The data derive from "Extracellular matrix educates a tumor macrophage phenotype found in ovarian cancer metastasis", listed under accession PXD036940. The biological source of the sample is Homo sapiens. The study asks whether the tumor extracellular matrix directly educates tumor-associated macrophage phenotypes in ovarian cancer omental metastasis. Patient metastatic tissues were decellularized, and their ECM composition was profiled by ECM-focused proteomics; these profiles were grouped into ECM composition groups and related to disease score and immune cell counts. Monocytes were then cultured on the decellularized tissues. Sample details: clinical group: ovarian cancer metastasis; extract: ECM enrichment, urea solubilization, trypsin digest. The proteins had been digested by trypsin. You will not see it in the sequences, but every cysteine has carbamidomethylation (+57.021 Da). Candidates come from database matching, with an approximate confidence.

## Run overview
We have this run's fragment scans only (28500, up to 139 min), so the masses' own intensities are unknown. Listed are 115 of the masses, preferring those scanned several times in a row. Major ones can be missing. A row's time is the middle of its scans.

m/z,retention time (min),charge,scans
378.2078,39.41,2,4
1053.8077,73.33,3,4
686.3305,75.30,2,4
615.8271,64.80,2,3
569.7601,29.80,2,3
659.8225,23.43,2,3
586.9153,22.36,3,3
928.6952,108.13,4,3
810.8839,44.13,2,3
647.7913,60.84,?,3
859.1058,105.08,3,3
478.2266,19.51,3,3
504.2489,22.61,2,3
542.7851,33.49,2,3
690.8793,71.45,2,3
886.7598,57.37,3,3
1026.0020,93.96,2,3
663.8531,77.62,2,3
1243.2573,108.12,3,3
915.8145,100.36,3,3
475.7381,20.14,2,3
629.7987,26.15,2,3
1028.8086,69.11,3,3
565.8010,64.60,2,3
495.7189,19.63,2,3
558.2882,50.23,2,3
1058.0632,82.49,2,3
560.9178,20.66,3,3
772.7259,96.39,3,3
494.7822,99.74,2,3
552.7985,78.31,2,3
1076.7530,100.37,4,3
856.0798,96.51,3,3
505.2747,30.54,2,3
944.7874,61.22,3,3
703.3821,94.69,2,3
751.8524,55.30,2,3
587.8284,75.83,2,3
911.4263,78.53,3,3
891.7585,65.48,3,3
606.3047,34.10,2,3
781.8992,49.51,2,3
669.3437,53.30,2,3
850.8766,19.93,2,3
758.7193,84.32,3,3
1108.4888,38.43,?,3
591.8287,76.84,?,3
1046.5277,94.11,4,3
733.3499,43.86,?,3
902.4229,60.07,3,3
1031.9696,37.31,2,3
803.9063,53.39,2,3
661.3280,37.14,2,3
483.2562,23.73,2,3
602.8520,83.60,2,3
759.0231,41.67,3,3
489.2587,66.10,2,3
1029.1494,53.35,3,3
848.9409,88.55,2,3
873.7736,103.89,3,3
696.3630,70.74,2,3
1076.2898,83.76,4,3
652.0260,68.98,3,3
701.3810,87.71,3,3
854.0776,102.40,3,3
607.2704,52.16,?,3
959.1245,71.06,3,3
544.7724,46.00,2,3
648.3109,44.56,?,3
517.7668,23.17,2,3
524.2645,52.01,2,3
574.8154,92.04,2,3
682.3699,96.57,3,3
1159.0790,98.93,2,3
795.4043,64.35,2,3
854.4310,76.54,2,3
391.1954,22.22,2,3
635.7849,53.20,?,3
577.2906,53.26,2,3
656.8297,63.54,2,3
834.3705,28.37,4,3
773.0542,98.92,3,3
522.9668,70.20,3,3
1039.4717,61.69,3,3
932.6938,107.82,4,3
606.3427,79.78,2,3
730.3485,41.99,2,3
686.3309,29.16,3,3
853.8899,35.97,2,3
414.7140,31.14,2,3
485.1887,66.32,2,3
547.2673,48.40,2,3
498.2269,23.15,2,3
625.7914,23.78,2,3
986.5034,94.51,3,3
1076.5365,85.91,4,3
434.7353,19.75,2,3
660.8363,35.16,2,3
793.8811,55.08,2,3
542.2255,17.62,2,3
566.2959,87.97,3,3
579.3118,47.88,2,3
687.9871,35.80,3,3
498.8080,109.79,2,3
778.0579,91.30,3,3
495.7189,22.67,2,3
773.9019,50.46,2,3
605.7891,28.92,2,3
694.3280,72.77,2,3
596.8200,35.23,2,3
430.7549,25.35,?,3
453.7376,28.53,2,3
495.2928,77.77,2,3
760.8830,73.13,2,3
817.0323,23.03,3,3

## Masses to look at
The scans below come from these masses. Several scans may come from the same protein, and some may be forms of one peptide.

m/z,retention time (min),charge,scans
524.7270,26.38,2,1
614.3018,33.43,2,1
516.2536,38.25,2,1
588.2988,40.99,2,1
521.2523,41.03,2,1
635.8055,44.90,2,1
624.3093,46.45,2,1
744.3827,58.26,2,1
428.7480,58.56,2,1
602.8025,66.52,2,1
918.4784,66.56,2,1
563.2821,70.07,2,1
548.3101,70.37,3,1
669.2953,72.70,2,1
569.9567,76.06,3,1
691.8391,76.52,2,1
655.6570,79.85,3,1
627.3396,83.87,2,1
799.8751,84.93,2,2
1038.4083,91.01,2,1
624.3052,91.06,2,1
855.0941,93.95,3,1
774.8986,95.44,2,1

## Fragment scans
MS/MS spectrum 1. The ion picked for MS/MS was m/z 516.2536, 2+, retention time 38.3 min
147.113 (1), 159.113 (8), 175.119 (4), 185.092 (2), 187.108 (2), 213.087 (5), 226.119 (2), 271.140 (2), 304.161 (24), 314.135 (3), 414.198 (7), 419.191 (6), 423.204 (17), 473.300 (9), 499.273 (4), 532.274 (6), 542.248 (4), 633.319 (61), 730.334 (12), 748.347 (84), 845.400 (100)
Peaks accounted for:
y1 +R 175.119
y2 +E 304.161
y3 +D 419.191
y4 +I 532.274
y5 +T 633.319
y6 +D 748.347
y7 +P 845.400
y7++ 423.204
b2 +SV 187.108
y6-H2O 730.334
y7-H2O++ 414.198
a2 159.113
internal PD-CO 185.092
internal PD 213.087
internal PDT 314.135
internal PDTID 542.248
Hits:
* SVPDTIDER	very high
From: Plastin-2 (LCP1, P13796) (or a close relative)

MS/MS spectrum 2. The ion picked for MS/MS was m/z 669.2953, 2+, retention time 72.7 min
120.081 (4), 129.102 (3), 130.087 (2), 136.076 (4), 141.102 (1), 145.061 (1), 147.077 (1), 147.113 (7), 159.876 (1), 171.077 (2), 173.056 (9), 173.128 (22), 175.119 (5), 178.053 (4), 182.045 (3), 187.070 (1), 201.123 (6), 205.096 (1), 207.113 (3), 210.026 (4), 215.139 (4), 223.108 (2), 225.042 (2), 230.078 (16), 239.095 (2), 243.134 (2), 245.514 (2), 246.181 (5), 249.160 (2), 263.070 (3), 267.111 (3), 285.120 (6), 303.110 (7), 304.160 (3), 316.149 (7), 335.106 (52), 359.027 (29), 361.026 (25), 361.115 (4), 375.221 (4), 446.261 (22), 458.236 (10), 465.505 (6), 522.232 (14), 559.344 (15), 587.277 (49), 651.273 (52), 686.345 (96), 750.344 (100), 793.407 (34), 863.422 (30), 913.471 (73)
Peaks accounted for:
y1 +R 175.119
y2 +E 304.160
y4 +AM[Oxidation] 522.232
y5 +E 651.273
y6 +V 750.344
y7 +I 863.422
b1 +[Carbamyl]-E 173.056
b2 +G 230.078
b3 +M 361.115
y4-CH4SO 458.236
y5-CH4SO 587.277
y6-CH4SO 686.345
y8-CH4SO 913.471
a1 145.061
internal GMN 303.110
Hits:
* [Carbamyl]-EGMNIVEAM[Oxidation]ER	high
From: Peptidyl-prolyl cis-trans isomerase A (PPIA, P62937)

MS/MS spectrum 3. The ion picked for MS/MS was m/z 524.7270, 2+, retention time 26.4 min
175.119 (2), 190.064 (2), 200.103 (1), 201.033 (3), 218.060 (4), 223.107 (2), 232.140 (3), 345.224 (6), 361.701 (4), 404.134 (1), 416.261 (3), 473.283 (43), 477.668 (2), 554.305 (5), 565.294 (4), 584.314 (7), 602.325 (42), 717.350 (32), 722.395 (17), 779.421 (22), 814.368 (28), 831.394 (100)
Peaks accounted for:
y1 +R 175.119
y2 +G 232.140
y3 +L 345.224
y4 +A 416.261
y5 +G 473.283
y6 +E 602.325
y7 +D 717.350
y8 +N 831.394
b2 +GC 218.060
y6-H2O 584.314
y8-NH3 814.368
a2 190.064
Hits:
* GCNDEGALGR	very high
From: Regulator of chromosome condensation (RCC1, P18754)

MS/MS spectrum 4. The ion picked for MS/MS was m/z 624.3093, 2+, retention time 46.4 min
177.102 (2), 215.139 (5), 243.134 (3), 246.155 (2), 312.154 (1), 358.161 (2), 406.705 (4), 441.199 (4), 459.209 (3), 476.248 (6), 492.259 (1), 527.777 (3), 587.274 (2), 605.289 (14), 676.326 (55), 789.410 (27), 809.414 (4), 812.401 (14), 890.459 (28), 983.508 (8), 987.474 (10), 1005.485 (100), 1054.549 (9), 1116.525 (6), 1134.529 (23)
Peaks accounted for:
y2 +AR 246.155
y4 +TE 476.248
y5 +E 605.289
y6 +A 676.326
y7 +L 789.410
y8 +T 890.459
y9 +D 1005.485
y10 +E 1134.529
b2 +LE 243.134
b3 +D 358.161
b4 +T 459.209
y5-H2O 587.274
y9-H2O 987.474
y10-H2O 1116.525
b4-H2O 441.199
a2 215.139
Hits:
* LEDTLAETEAR	very high
From: Keratin, type I cytoskeletal 19 (KRT19, P08727) (or a close relative)

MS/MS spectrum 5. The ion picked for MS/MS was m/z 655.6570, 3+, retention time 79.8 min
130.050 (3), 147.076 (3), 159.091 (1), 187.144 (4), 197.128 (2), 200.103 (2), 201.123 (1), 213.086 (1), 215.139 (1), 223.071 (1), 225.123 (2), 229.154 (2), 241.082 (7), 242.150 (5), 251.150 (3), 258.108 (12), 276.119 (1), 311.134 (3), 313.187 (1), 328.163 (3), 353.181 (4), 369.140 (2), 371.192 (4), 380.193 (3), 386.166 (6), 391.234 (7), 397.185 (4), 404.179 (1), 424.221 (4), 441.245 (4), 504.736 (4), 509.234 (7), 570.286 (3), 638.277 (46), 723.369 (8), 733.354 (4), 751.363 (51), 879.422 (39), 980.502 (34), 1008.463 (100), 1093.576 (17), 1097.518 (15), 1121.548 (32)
Peaks accounted for:
y1 +Q 147.076
y2 +E 276.119
y3 +Q 404.179
b2 +LH 251.150
b3 +E 380.193
b4 +E 509.234
b5 +E 638.277
b6 +I 751.363
b7 +Q 879.422
b8 +E 1008.463
b8++ 504.736
b9 +L 1121.548
y1-NH3 130.050
y2-H2O 258.108
y3-H2O 386.166
b6-H2O 733.354
a6 723.369
internal QA 200.103
internal IQ 242.150
internal LQA 313.187
internal QAQ 328.163
internal EIQ-H2O 353.181
internal EIQ 371.192
internal LQAQ 441.245
Hits:
* LHEEEIQELQAQIQEQ	very high
From: Vimentin (VIM, P08670)

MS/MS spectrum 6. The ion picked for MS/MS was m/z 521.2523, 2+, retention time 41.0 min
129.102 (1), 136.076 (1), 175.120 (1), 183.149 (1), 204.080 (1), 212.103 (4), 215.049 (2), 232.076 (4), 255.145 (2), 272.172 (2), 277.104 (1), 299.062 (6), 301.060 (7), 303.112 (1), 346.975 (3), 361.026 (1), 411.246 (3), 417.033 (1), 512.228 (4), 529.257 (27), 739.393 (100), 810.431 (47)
Peaks accounted for:
y1 +R 175.120
y2 +P 272.172
y4 +PC 529.257
y6 +PL 739.393
y7 +A 810.431
b2 +AC 232.076
b3 +A 303.112
y2-NH3 255.145
y4-NH3 512.228
a2 204.080
Hits:
* ACAPLPCPR	very high
From: A disintegrin and metalloproteinase with thrombospondin motifs 16 (ADAMTS16, Q8TE57)

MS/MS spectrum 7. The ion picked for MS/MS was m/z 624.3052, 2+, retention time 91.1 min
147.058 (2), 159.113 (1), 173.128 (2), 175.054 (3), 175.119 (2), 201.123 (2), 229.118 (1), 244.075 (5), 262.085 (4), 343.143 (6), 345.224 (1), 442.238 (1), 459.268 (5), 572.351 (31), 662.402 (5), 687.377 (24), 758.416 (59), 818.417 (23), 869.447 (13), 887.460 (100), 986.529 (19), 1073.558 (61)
Peaks accounted for:
y1 +R 175.119
y3 +GL 345.224
y4 +N 459.268
y5 +I 572.351
y6 +D 687.377
y7 +A 758.416
y8 +E 887.460
y9 +V 986.529
y10 +S 1073.558
b1 +[Carbamyl]-M 175.054
b2 +S 262.085
y4-NH3 442.238
y8-H2O 869.447
b2-H2O 244.075
b3-H2O 343.143
a1 147.058
internal VE-CO 201.123
internal VE 229.118
Hits:
* [Carbamyl]-MSVEADINGLR	high
From: Keratin, type I cytoskeletal 19 (KRT19, P08727) (or a close relative)

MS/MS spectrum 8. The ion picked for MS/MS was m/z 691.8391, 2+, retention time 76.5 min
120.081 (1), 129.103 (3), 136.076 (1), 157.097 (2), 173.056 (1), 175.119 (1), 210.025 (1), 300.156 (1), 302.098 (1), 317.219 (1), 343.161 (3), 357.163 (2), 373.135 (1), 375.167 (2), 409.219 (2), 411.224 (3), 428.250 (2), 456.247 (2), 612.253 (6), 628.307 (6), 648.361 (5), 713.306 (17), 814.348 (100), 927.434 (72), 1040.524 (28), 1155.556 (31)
Peaks accounted for:
y1 +R 175.119
y5 612.253
y6 +T 713.306
y7 +T 814.348
y8 +I 927.434
y9 +L 1040.524
y10 +D 1155.556
b2 +GV 157.097
b4 +AD 343.161
b5 +L 456.247
a2 129.103
a5 428.250
internal ADL 300.156
immonium Y 136.076
Hits:
* GVADLITTCYGGR	very high
From: Glycerol-3-phosphate dehydrogenase [NAD(+)], cytoplasmic (GPD1, P21695) (or a close relative)

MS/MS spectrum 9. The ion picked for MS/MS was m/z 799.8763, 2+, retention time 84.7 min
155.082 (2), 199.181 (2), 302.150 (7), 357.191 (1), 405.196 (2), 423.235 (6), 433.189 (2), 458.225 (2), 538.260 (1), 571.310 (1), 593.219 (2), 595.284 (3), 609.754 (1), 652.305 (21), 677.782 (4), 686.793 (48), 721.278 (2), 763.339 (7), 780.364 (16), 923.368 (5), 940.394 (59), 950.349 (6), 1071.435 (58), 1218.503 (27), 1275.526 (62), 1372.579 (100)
Peaks accounted for:
y3 +FTR 423.235
y4 +D 538.260
y5 +G 595.284
y6 +G 652.305
y7 +Q 780.364
y8 +C 940.394
y9 +M 1071.435
y10 +F 1218.503
y10++ 609.754
y11 +G 1275.526
y12 +P 1372.579
y12++ 686.793
y7-NH3 763.339
y8-NH3 923.368
y12-H2O++ 677.782
a2 199.181
internal PG 155.082
internal PGF 302.150
internal PGFM 433.189
internal PGFMC 593.219
internal PGFMCQ 721.278
Hits:
* IIPGFMCQGGDFTR	very high
From: Peptidyl-prolyl cis-trans isomerase A (PPIA, P62937) (or a close relative)

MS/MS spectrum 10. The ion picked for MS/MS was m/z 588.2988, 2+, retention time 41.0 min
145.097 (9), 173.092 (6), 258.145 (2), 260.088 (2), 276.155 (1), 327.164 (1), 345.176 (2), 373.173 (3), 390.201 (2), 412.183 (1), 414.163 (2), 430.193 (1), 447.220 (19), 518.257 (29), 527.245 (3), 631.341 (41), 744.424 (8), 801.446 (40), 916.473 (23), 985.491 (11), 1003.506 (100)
Peaks accounted for:
y2 +EK 276.155
y3 +N 390.201
y4 +G 447.220
y5 +A 518.257
y6 +L 631.341
y7 +L 744.424
y8 +G 801.446
y9 +D 916.473
y10 +S 1003.506
b2 +TA 173.092
y2-H2O 258.145
y3-NH3 373.173
y4-NH3 430.193
y10-H2O 985.491
b5-H2O 414.163
b6-H2O 527.245
a2 145.097
internal SDG 260.088
Hits:
* TASDGLLAGNEK	very high
From: Keratin, type I cytoskeletal 19 (KRT19, P08727) (or a close relative)

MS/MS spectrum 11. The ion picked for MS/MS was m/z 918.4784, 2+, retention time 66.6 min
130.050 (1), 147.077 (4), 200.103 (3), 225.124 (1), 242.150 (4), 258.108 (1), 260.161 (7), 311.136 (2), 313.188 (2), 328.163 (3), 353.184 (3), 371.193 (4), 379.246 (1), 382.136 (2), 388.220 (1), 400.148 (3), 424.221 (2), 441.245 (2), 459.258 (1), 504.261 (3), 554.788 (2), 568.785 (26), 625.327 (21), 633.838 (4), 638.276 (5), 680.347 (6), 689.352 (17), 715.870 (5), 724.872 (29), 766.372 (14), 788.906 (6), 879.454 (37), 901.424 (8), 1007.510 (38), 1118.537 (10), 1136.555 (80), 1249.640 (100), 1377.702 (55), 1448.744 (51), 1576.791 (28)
Peaks accounted for:
y1 +Q 147.077
y2 +I 260.161
y3 +Q 388.220
y4 +A 459.258
b3 +KLH 379.246
b6 +EEE 766.372
b7 +I 879.454
b8 +Q 1007.510
b8++ 504.261
b9 +E 1136.555
b9++ 568.785
b10 +L 1249.640
b10++ 625.327
b11 +Q 1377.702
b11++ 689.352
b12 +A 1448.744
b12++ 724.872
b13 +Q 1576.791
b13++ 788.906
y1-NH3 130.050
y2-H2O 242.150
y3-NH3 371.193
y4-H2O 441.245
b9-H2O 1118.537
b11-H2O++ 680.347
b12-H2O++ 715.870
internal QA 200.103
internal QE 258.108
internal LQA 313.188
internal QAQ 328.163
Hits:
* KLHEEEIQELQAQIQ	very high
From: Vimentin (VIM, P08670)

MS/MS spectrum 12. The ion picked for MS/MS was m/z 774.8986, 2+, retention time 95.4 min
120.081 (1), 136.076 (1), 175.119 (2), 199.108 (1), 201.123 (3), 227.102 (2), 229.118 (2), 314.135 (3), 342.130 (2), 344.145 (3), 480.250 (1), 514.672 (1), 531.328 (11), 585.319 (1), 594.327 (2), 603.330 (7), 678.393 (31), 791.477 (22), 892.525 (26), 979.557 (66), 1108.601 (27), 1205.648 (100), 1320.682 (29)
Peaks accounted for:
y1 +R 175.119
y5 531.328
y6 +F 678.393
y7 +L 791.477
y8 +T 892.525
y9 +S 979.557
y10 +E 1108.601
y11 +P 1205.648
y11++ 603.330
y12 +D 1320.682
b2 +VE 229.118
b3 +D 344.145
y11-H2O++ 594.327
a2 201.123
internal PE-CO 199.108
internal PE 227.102
internal PES 314.135
internal EDP 342.130
immonium F 120.081
Hits:
* VEDPESTLFGSVIR	very high
From: Complement C1s subcomponent (C1S, P09871)

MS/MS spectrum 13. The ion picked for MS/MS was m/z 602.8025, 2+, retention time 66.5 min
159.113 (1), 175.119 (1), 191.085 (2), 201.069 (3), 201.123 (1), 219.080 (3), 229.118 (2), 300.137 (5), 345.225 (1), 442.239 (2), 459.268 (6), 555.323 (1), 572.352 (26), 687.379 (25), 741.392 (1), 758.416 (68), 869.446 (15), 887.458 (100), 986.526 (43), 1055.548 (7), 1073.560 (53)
Compared with scan 7, this peptide measures about 43.01 Da lighter. Recurring here: that scan's y3, y4, y5, y6, y7, y8, y9 and y10. Moved by the same mass: scan 7's b2 to 219.080.
Peaks accounted for:
y1 +R 175.119
y3 +GL 345.225
y4 +N 459.268
y5 +I 572.352
y6 +D 687.379
y7 +A 758.416
y8 +E 887.458
y9 +V 986.526
y10 +S 1073.560
b2 +MS 219.080
y4-NH3 442.239
y5-NH3 555.323
y7-NH3 741.392
y8-H2O 869.446
y10-H2O 1055.548
b2-H2O 201.069
b3-H2O 300.137
a2 191.085
internal VE-CO 201.123
internal VE 229.118
Hits:
* MSVEADINGLR	very high
From: Keratin, type I cytoskeletal 19 (KRT19, P08727) (or a close relative)

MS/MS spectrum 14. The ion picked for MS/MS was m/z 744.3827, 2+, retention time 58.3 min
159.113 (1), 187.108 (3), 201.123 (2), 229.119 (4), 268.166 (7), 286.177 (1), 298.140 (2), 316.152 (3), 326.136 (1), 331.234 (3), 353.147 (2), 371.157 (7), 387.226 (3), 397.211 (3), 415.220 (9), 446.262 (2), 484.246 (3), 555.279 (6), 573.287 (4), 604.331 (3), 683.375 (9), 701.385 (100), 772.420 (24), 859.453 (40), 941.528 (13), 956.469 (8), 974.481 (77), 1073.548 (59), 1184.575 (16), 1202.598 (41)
Peaks accounted for:
y3 +LAK 331.234
y4 +D 446.262
y6 +GT 604.331
y7 +P 701.385
y8 +A 772.420
y9 +S 859.453
y10 +D 974.481
y11 +V 1073.548
y12 +E 1202.598
b2 +VS 187.108
b3 +V 286.177
b4 +E 415.220
y2-NH3 201.123
y7-H2O 683.375
y10-H2O 956.469
y12-H2O 1184.575
b3-H2O 268.166
b4-H2O 397.211
a2 159.113
a4 387.226
internal VE 229.119
internal SVE-H2O 298.140
internal SVE 316.152
internal DSAP 371.157
internal PGTDLA 555.279
Hits:
* VSVEVDSAPGTDLAK	very high
From: Keratin, type I cytoskeletal 19 (KRT19, P08727) (or a close relative)

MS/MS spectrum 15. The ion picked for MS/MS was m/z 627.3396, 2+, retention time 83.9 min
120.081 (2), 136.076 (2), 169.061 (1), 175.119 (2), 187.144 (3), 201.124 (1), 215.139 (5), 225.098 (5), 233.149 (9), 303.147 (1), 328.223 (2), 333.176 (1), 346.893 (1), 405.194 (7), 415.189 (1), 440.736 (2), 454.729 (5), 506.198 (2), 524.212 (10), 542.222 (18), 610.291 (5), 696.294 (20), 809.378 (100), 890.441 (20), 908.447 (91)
Peaks accounted for:
y2 +TL 233.149
b2 +SH 225.098
b5 +STE 542.222
b7 +PG 696.294
b8 +L 809.378
b8++ 405.194
b9 +V 908.447
b9++ 454.729
y2-H2O 215.139
y3-H2O 328.223
b5-H2O 524.212
b9-H2O 890.441
Hits:
* SHSTEPGLVLTL	very high
From: Regulator of chromosome condensation (RCC1, P18754)

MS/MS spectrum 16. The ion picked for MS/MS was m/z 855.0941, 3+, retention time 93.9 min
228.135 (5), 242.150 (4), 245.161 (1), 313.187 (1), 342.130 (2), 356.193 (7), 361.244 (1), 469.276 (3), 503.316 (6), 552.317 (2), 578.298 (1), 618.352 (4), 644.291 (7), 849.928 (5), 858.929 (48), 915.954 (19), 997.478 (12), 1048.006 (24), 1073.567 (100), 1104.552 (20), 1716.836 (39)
Peaks accounted for:
y3 +TLK 361.244
y5 +AA 503.316
y6 +D 618.352
y10 1073.567
y16 1716.836
y16++ 858.929
y17++ +N 915.954
y18++ +Y 997.478
y19++ +T 1048.006
y20++ +L 1104.552
b2 +[Carbamyl]-AI 228.135
b3 +Q 356.193
b4 +L 469.276
y16-H2O++ 849.928
b5-H2O 552.317
internal IQ 242.150
internal SKP 313.187
internal PDE 342.130
internal PDESSK 644.291
Hits:
* [Carbamyl]-AIQLTYNPDESSKPNMIDAATLK	very low
From: Fibrinogen gamma chain (FGG, P02679), if the peptide is right

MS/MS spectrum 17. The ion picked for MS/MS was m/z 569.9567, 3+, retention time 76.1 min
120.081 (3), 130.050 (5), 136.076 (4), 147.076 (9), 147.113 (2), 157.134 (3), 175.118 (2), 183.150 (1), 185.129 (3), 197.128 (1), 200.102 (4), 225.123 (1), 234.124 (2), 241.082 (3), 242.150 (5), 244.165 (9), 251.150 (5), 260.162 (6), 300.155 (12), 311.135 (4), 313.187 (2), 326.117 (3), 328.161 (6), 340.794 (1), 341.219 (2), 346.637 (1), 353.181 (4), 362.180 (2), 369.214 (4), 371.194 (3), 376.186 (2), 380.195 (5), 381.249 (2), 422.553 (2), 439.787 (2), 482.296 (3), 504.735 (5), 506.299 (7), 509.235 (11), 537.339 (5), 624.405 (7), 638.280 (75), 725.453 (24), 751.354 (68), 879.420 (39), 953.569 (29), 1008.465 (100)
Relative to scan 11, this peptide measures about 128.09 Da lighter. Recurring here: that scan's y1 and y2. Shifted by that mass: scan 11's b3 to 251.150 (b2 here), b6 to 638.280 (b5 here), b7 to 751.354 (b6 here), b8 to 879.420 (b7 here), b9 to 1008.465 (b8 here).
Peaks accounted for:
y1 +Q 147.076
y2 +I 260.162
b2 +LH 251.150
b3 +E 380.195
b4 +E 509.235
b5 +E 638.280
b6 +I 751.354
b6++ 376.186
b7 +Q 879.420
b8 +E 1008.465
b8++ 504.735
y1-NH3 130.050
y2-H2O 242.150
y3-NH3 371.194
b3-H2O 362.180
internal QA 200.102
internal LQA 313.187
internal QAQ 328.161
Hits:
* LHEEEIQELQAQIQ	very high
From: Vimentin (VIM, P08670)

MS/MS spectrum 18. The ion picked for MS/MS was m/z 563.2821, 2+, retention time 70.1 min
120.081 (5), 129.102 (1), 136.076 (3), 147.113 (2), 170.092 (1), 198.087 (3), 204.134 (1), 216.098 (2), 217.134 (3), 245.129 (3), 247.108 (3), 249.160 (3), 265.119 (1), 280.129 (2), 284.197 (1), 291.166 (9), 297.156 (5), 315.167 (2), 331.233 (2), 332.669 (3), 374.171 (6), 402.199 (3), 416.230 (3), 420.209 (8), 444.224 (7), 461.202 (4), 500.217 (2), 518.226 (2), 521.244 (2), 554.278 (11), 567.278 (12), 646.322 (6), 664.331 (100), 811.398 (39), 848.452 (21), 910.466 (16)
Peaks accounted for:
y1 +K 147.113
y2 +G 204.134
y3 +S 291.166
y4 +E 420.209
y5 +F 567.278
y6 +P 664.331
y6++ 332.669
y7 +F 811.398
y8 +V 910.466
b2 +QS 216.098
b3 +V 315.167
y1-H2O 129.102
y4-H2O 402.199
y6-H2O 646.322
b2-H2O 198.087
b3-H2O 297.156
b4-H2O 444.224
precursor-H2O++ 554.278
internal FP-CO 217.134
internal FP 245.129
internal PFE 374.171
internal PFES 461.202
internal PFESG 518.226
immonium F 120.081
Hits:
* QSVFPFESGK	very high
From: Galectin-3 (LGALS3, P17931)

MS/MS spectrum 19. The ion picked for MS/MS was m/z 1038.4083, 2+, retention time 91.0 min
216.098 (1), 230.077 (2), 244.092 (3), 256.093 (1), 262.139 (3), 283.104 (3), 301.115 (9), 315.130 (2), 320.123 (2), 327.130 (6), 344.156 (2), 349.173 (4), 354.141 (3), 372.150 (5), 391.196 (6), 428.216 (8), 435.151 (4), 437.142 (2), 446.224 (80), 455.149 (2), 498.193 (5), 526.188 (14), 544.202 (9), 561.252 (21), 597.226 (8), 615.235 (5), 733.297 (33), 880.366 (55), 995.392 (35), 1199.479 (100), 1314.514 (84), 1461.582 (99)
Peaks accounted for:
y2 +DK 262.139
y3 +S 349.173
y4 +P 446.224
y5 +D 561.252
y7 +GD 733.297
y8 +F 880.366
y9 +D 995.392
y11 +GF 1199.479
y12 +D 1314.514
y13 +F 1461.582
b4 301.115
b5 +A 372.150
b7 +GD 544.202
b8 +A 615.235
y4-H2O 428.216
b4-H2O 283.104
b5-H2O 354.141
b7-H2O 526.188
b8-H2O 597.226
a5 344.156
internal GGD 230.077
internal GDA 244.092
internal AGDA 315.130
internal FDG 320.123
internal DGFD 435.151
Hits:
* AGGDAGDAFDGFDFGDDPSDK	very high
From: Fibrinogen gamma chain (FGG, P02679)

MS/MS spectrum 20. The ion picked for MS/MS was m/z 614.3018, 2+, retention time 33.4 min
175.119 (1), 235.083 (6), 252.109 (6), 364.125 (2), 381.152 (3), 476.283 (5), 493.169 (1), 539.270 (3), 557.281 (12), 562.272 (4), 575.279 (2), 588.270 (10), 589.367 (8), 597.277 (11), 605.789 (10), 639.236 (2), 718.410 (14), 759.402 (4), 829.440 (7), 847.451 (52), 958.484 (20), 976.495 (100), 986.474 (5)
Peaks accounted for:
y1 +R 175.119
y4 +STL 476.283
y5 +I 589.367
y6 +E 718.410
y7 +E 847.451
y8 +E 976.495
y9++ +H 557.281
b2 +NH 252.109
b3 +E 381.152
b5 +EE 639.236
y7-H2O 829.440
y8-H2O 958.484
b2-NH3 235.083
b3-NH3 364.125
b4-NH3 493.169
precursor-NH3++ 605.789
Hits:
* NHEEEISTLR	very high
From: Keratin, type I cytoskeletal 19 (KRT19, P08727) (or a close relative)

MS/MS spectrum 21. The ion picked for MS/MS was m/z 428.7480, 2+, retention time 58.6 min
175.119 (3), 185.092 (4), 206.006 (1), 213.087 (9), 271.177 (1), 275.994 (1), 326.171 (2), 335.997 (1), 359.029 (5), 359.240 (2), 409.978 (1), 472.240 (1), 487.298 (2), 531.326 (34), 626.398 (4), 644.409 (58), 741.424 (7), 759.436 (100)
Peaks accounted for:
y1 +R 175.119
y3 +AL 359.240
y5 +TA 531.326
y6 +L 644.409
y7 +D 759.436
b2 +PD 213.087
b3 +L 326.171
y2-NH3 271.177
y6-H2O 626.398
y7-H2O 741.424
a2 185.092
Hits:
* PDLTAALR	very high
From: Vimentin (VIM, P08670) (or a close relative)

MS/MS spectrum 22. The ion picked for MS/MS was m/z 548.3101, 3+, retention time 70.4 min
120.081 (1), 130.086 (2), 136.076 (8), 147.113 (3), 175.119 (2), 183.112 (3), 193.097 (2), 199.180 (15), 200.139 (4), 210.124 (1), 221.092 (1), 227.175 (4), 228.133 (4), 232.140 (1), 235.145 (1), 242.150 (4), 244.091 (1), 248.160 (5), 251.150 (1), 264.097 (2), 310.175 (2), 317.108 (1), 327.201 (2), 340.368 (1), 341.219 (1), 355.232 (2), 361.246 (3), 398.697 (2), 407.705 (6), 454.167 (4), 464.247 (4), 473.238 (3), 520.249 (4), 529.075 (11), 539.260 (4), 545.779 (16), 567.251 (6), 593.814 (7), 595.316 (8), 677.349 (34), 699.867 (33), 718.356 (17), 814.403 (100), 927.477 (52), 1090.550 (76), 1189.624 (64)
Peaks accounted for:
y1 +K 147.113
y2 +T 248.160
y3 +I 361.246
y6 +SNN[Deamidated] 677.349
y7 +H 814.403
y7++ 407.705
y8 +L 927.477
y8++ 464.247
y9 +Y 1090.550
y9++ 545.779
y10 +V 1189.624
y10++ 595.316
b2 +LL 227.175
b3 +Q 355.232
y1-NH3 130.086
y7-H2O++ 398.697
y12-H2O++ 699.867
a2 199.180
internal QV-CO 200.139
internal QV 228.133
internal LQ 242.150
internal LH 251.150
internal SNN[Deamidated] 317.108
internal QVV 327.201
internal LQV 341.219
internal HSNN[Deamidated] 454.167
immonium Y 136.076
Hits:
* LLQVVYLHSNN[Deamidated]ITK	low
* LLQVVYLHSN[Deamidated]NITK	low
From: Biglycan (BGN, P21810)

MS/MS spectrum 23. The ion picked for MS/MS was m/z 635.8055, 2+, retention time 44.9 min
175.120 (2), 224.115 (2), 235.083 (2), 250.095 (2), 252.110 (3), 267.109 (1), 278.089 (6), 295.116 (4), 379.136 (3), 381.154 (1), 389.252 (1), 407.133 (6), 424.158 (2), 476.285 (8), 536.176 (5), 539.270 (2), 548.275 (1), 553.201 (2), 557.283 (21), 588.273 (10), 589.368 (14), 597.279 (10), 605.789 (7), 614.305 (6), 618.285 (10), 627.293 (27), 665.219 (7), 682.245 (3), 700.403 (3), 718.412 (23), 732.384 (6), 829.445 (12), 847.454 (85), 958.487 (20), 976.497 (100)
Relative to scan 20, this peptide measures about 43.01 Da heavier. The peaks in common include scan 20's y1, y4, y5, y6, y7, y8 and y9++. Moved by the same mass: that scan's b2 to 295.116, b3 to 424.158, b5 to 682.245.
Peaks accounted for:
y1 +R 175.120
y3 +TL 389.252
y4 +S 476.285
y5 +I 589.368
y6 +E 718.412
y7 +E 847.454
y8 +E 976.497
y9++ +H 557.283
b2 +[Carbamyl]-NH 295.116
b3 +E 424.158
b4 +E 553.201
b5 +E 682.245
y6-H2O 700.403
y7-H2O 829.445
y8-H2O 958.487
y9-H2O++ 548.275
b2-NH3 278.089
b3-NH3 407.133
b4-NH3 536.176
b5-NH3 665.219
precursor-NH3++ 627.293
internal HE 267.109
Hits:
* [Carbamyl]-NHEEEISTLR	high
From: Keratin, type I cytoskeletal 19 (KRT19, P08727) (or a close relative)

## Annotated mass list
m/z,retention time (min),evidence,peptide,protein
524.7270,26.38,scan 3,GCNDEGALGR,RCC1
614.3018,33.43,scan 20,NHEEEISTLR,KRT19 (or a close relative)
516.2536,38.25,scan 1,SVPDTIDER,LCP1 (or a close relative)
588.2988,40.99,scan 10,TASDGLLAGNEK,KRT19 (or a close relative)
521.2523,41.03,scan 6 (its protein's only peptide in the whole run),ACAPLPCPR,ADAMTS16 (rests on one peptide)
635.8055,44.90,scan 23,[Carbamyl]-NHEEEISTLR,KRT19 (or a close relative)
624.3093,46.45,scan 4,LEDTLAETEAR,KRT19 (or a close relative)
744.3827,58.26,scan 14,VSVEVDSAPGTDLAK,KRT19 (or a close relative)
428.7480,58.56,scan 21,PDLTAALR,VIM (or a close relative)
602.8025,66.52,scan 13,MSVEADINGLR,KRT19 (or a close relative)
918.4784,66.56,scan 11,KLHEEEIQELQAQIQ,VIM
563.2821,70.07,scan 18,QSVFPFESGK,LGALS3
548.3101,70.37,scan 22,LLQVVYLHSNN[Deamidated]ITK (site uncertain),BGN
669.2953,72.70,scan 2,[Carbamyl]-EGMNIVEAM[Oxidation]ER,PPIA
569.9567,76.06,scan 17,LHEEEIQELQAQIQ,VIM
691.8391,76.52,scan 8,GVADLITTCYGGR,GPD1 (or a close relative)
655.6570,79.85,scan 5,LHEEEIQELQAQIQEQ,VIM
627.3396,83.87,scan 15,SHSTEPGLVLTL,RCC1
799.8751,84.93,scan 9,IIPGFMCQGGDFTR,PPIA (or a close relative)
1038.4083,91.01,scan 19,AGGDAGDAFDGFDFGDDPSDK,FGG
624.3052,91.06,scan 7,[Carbamyl]-MSVEADINGLR,KRT19 (or a close relative)
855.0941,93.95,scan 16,[Carbamyl]-AIQLTYNPDESSKPNMIDAATLK (only a guess),"FGG, if the peptide is right"
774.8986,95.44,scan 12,VEDPESTLFGSVIR,C1S

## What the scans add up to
- Scans 2 and 9: 2 peptides of Peptidyl-prolyl cis-trans isomerase A (PPIA, P62937). These scans cover residues 56-69 and 134-144 of its 165 residues. 1 of the peptides could also come from a close relative.
- Scans 3 and 15: 2 peptides of Regulator of chromosome condensation (RCC1, P18754). These scans cover residues 29-40 and 92-101 of its 421 residues.
- Scans 4, 7, 10, 13, 14, 20 and 23: 5 peptides of Keratin, type I cytoskeletal 19 (KRT19, P08727). These scans cover residues 70-81, 177-187, 217-226, 233-247 and 320-330 of its 400 residues. 1 of the peptides could also come from a close relative.
- Scans 5, 11, 17 and 21: 4 peptides of Vimentin (VIM, P08670). These scans cover residues 236-252 and 263-270 of its 466 residues. 1 of the peptides could also come from a close relative.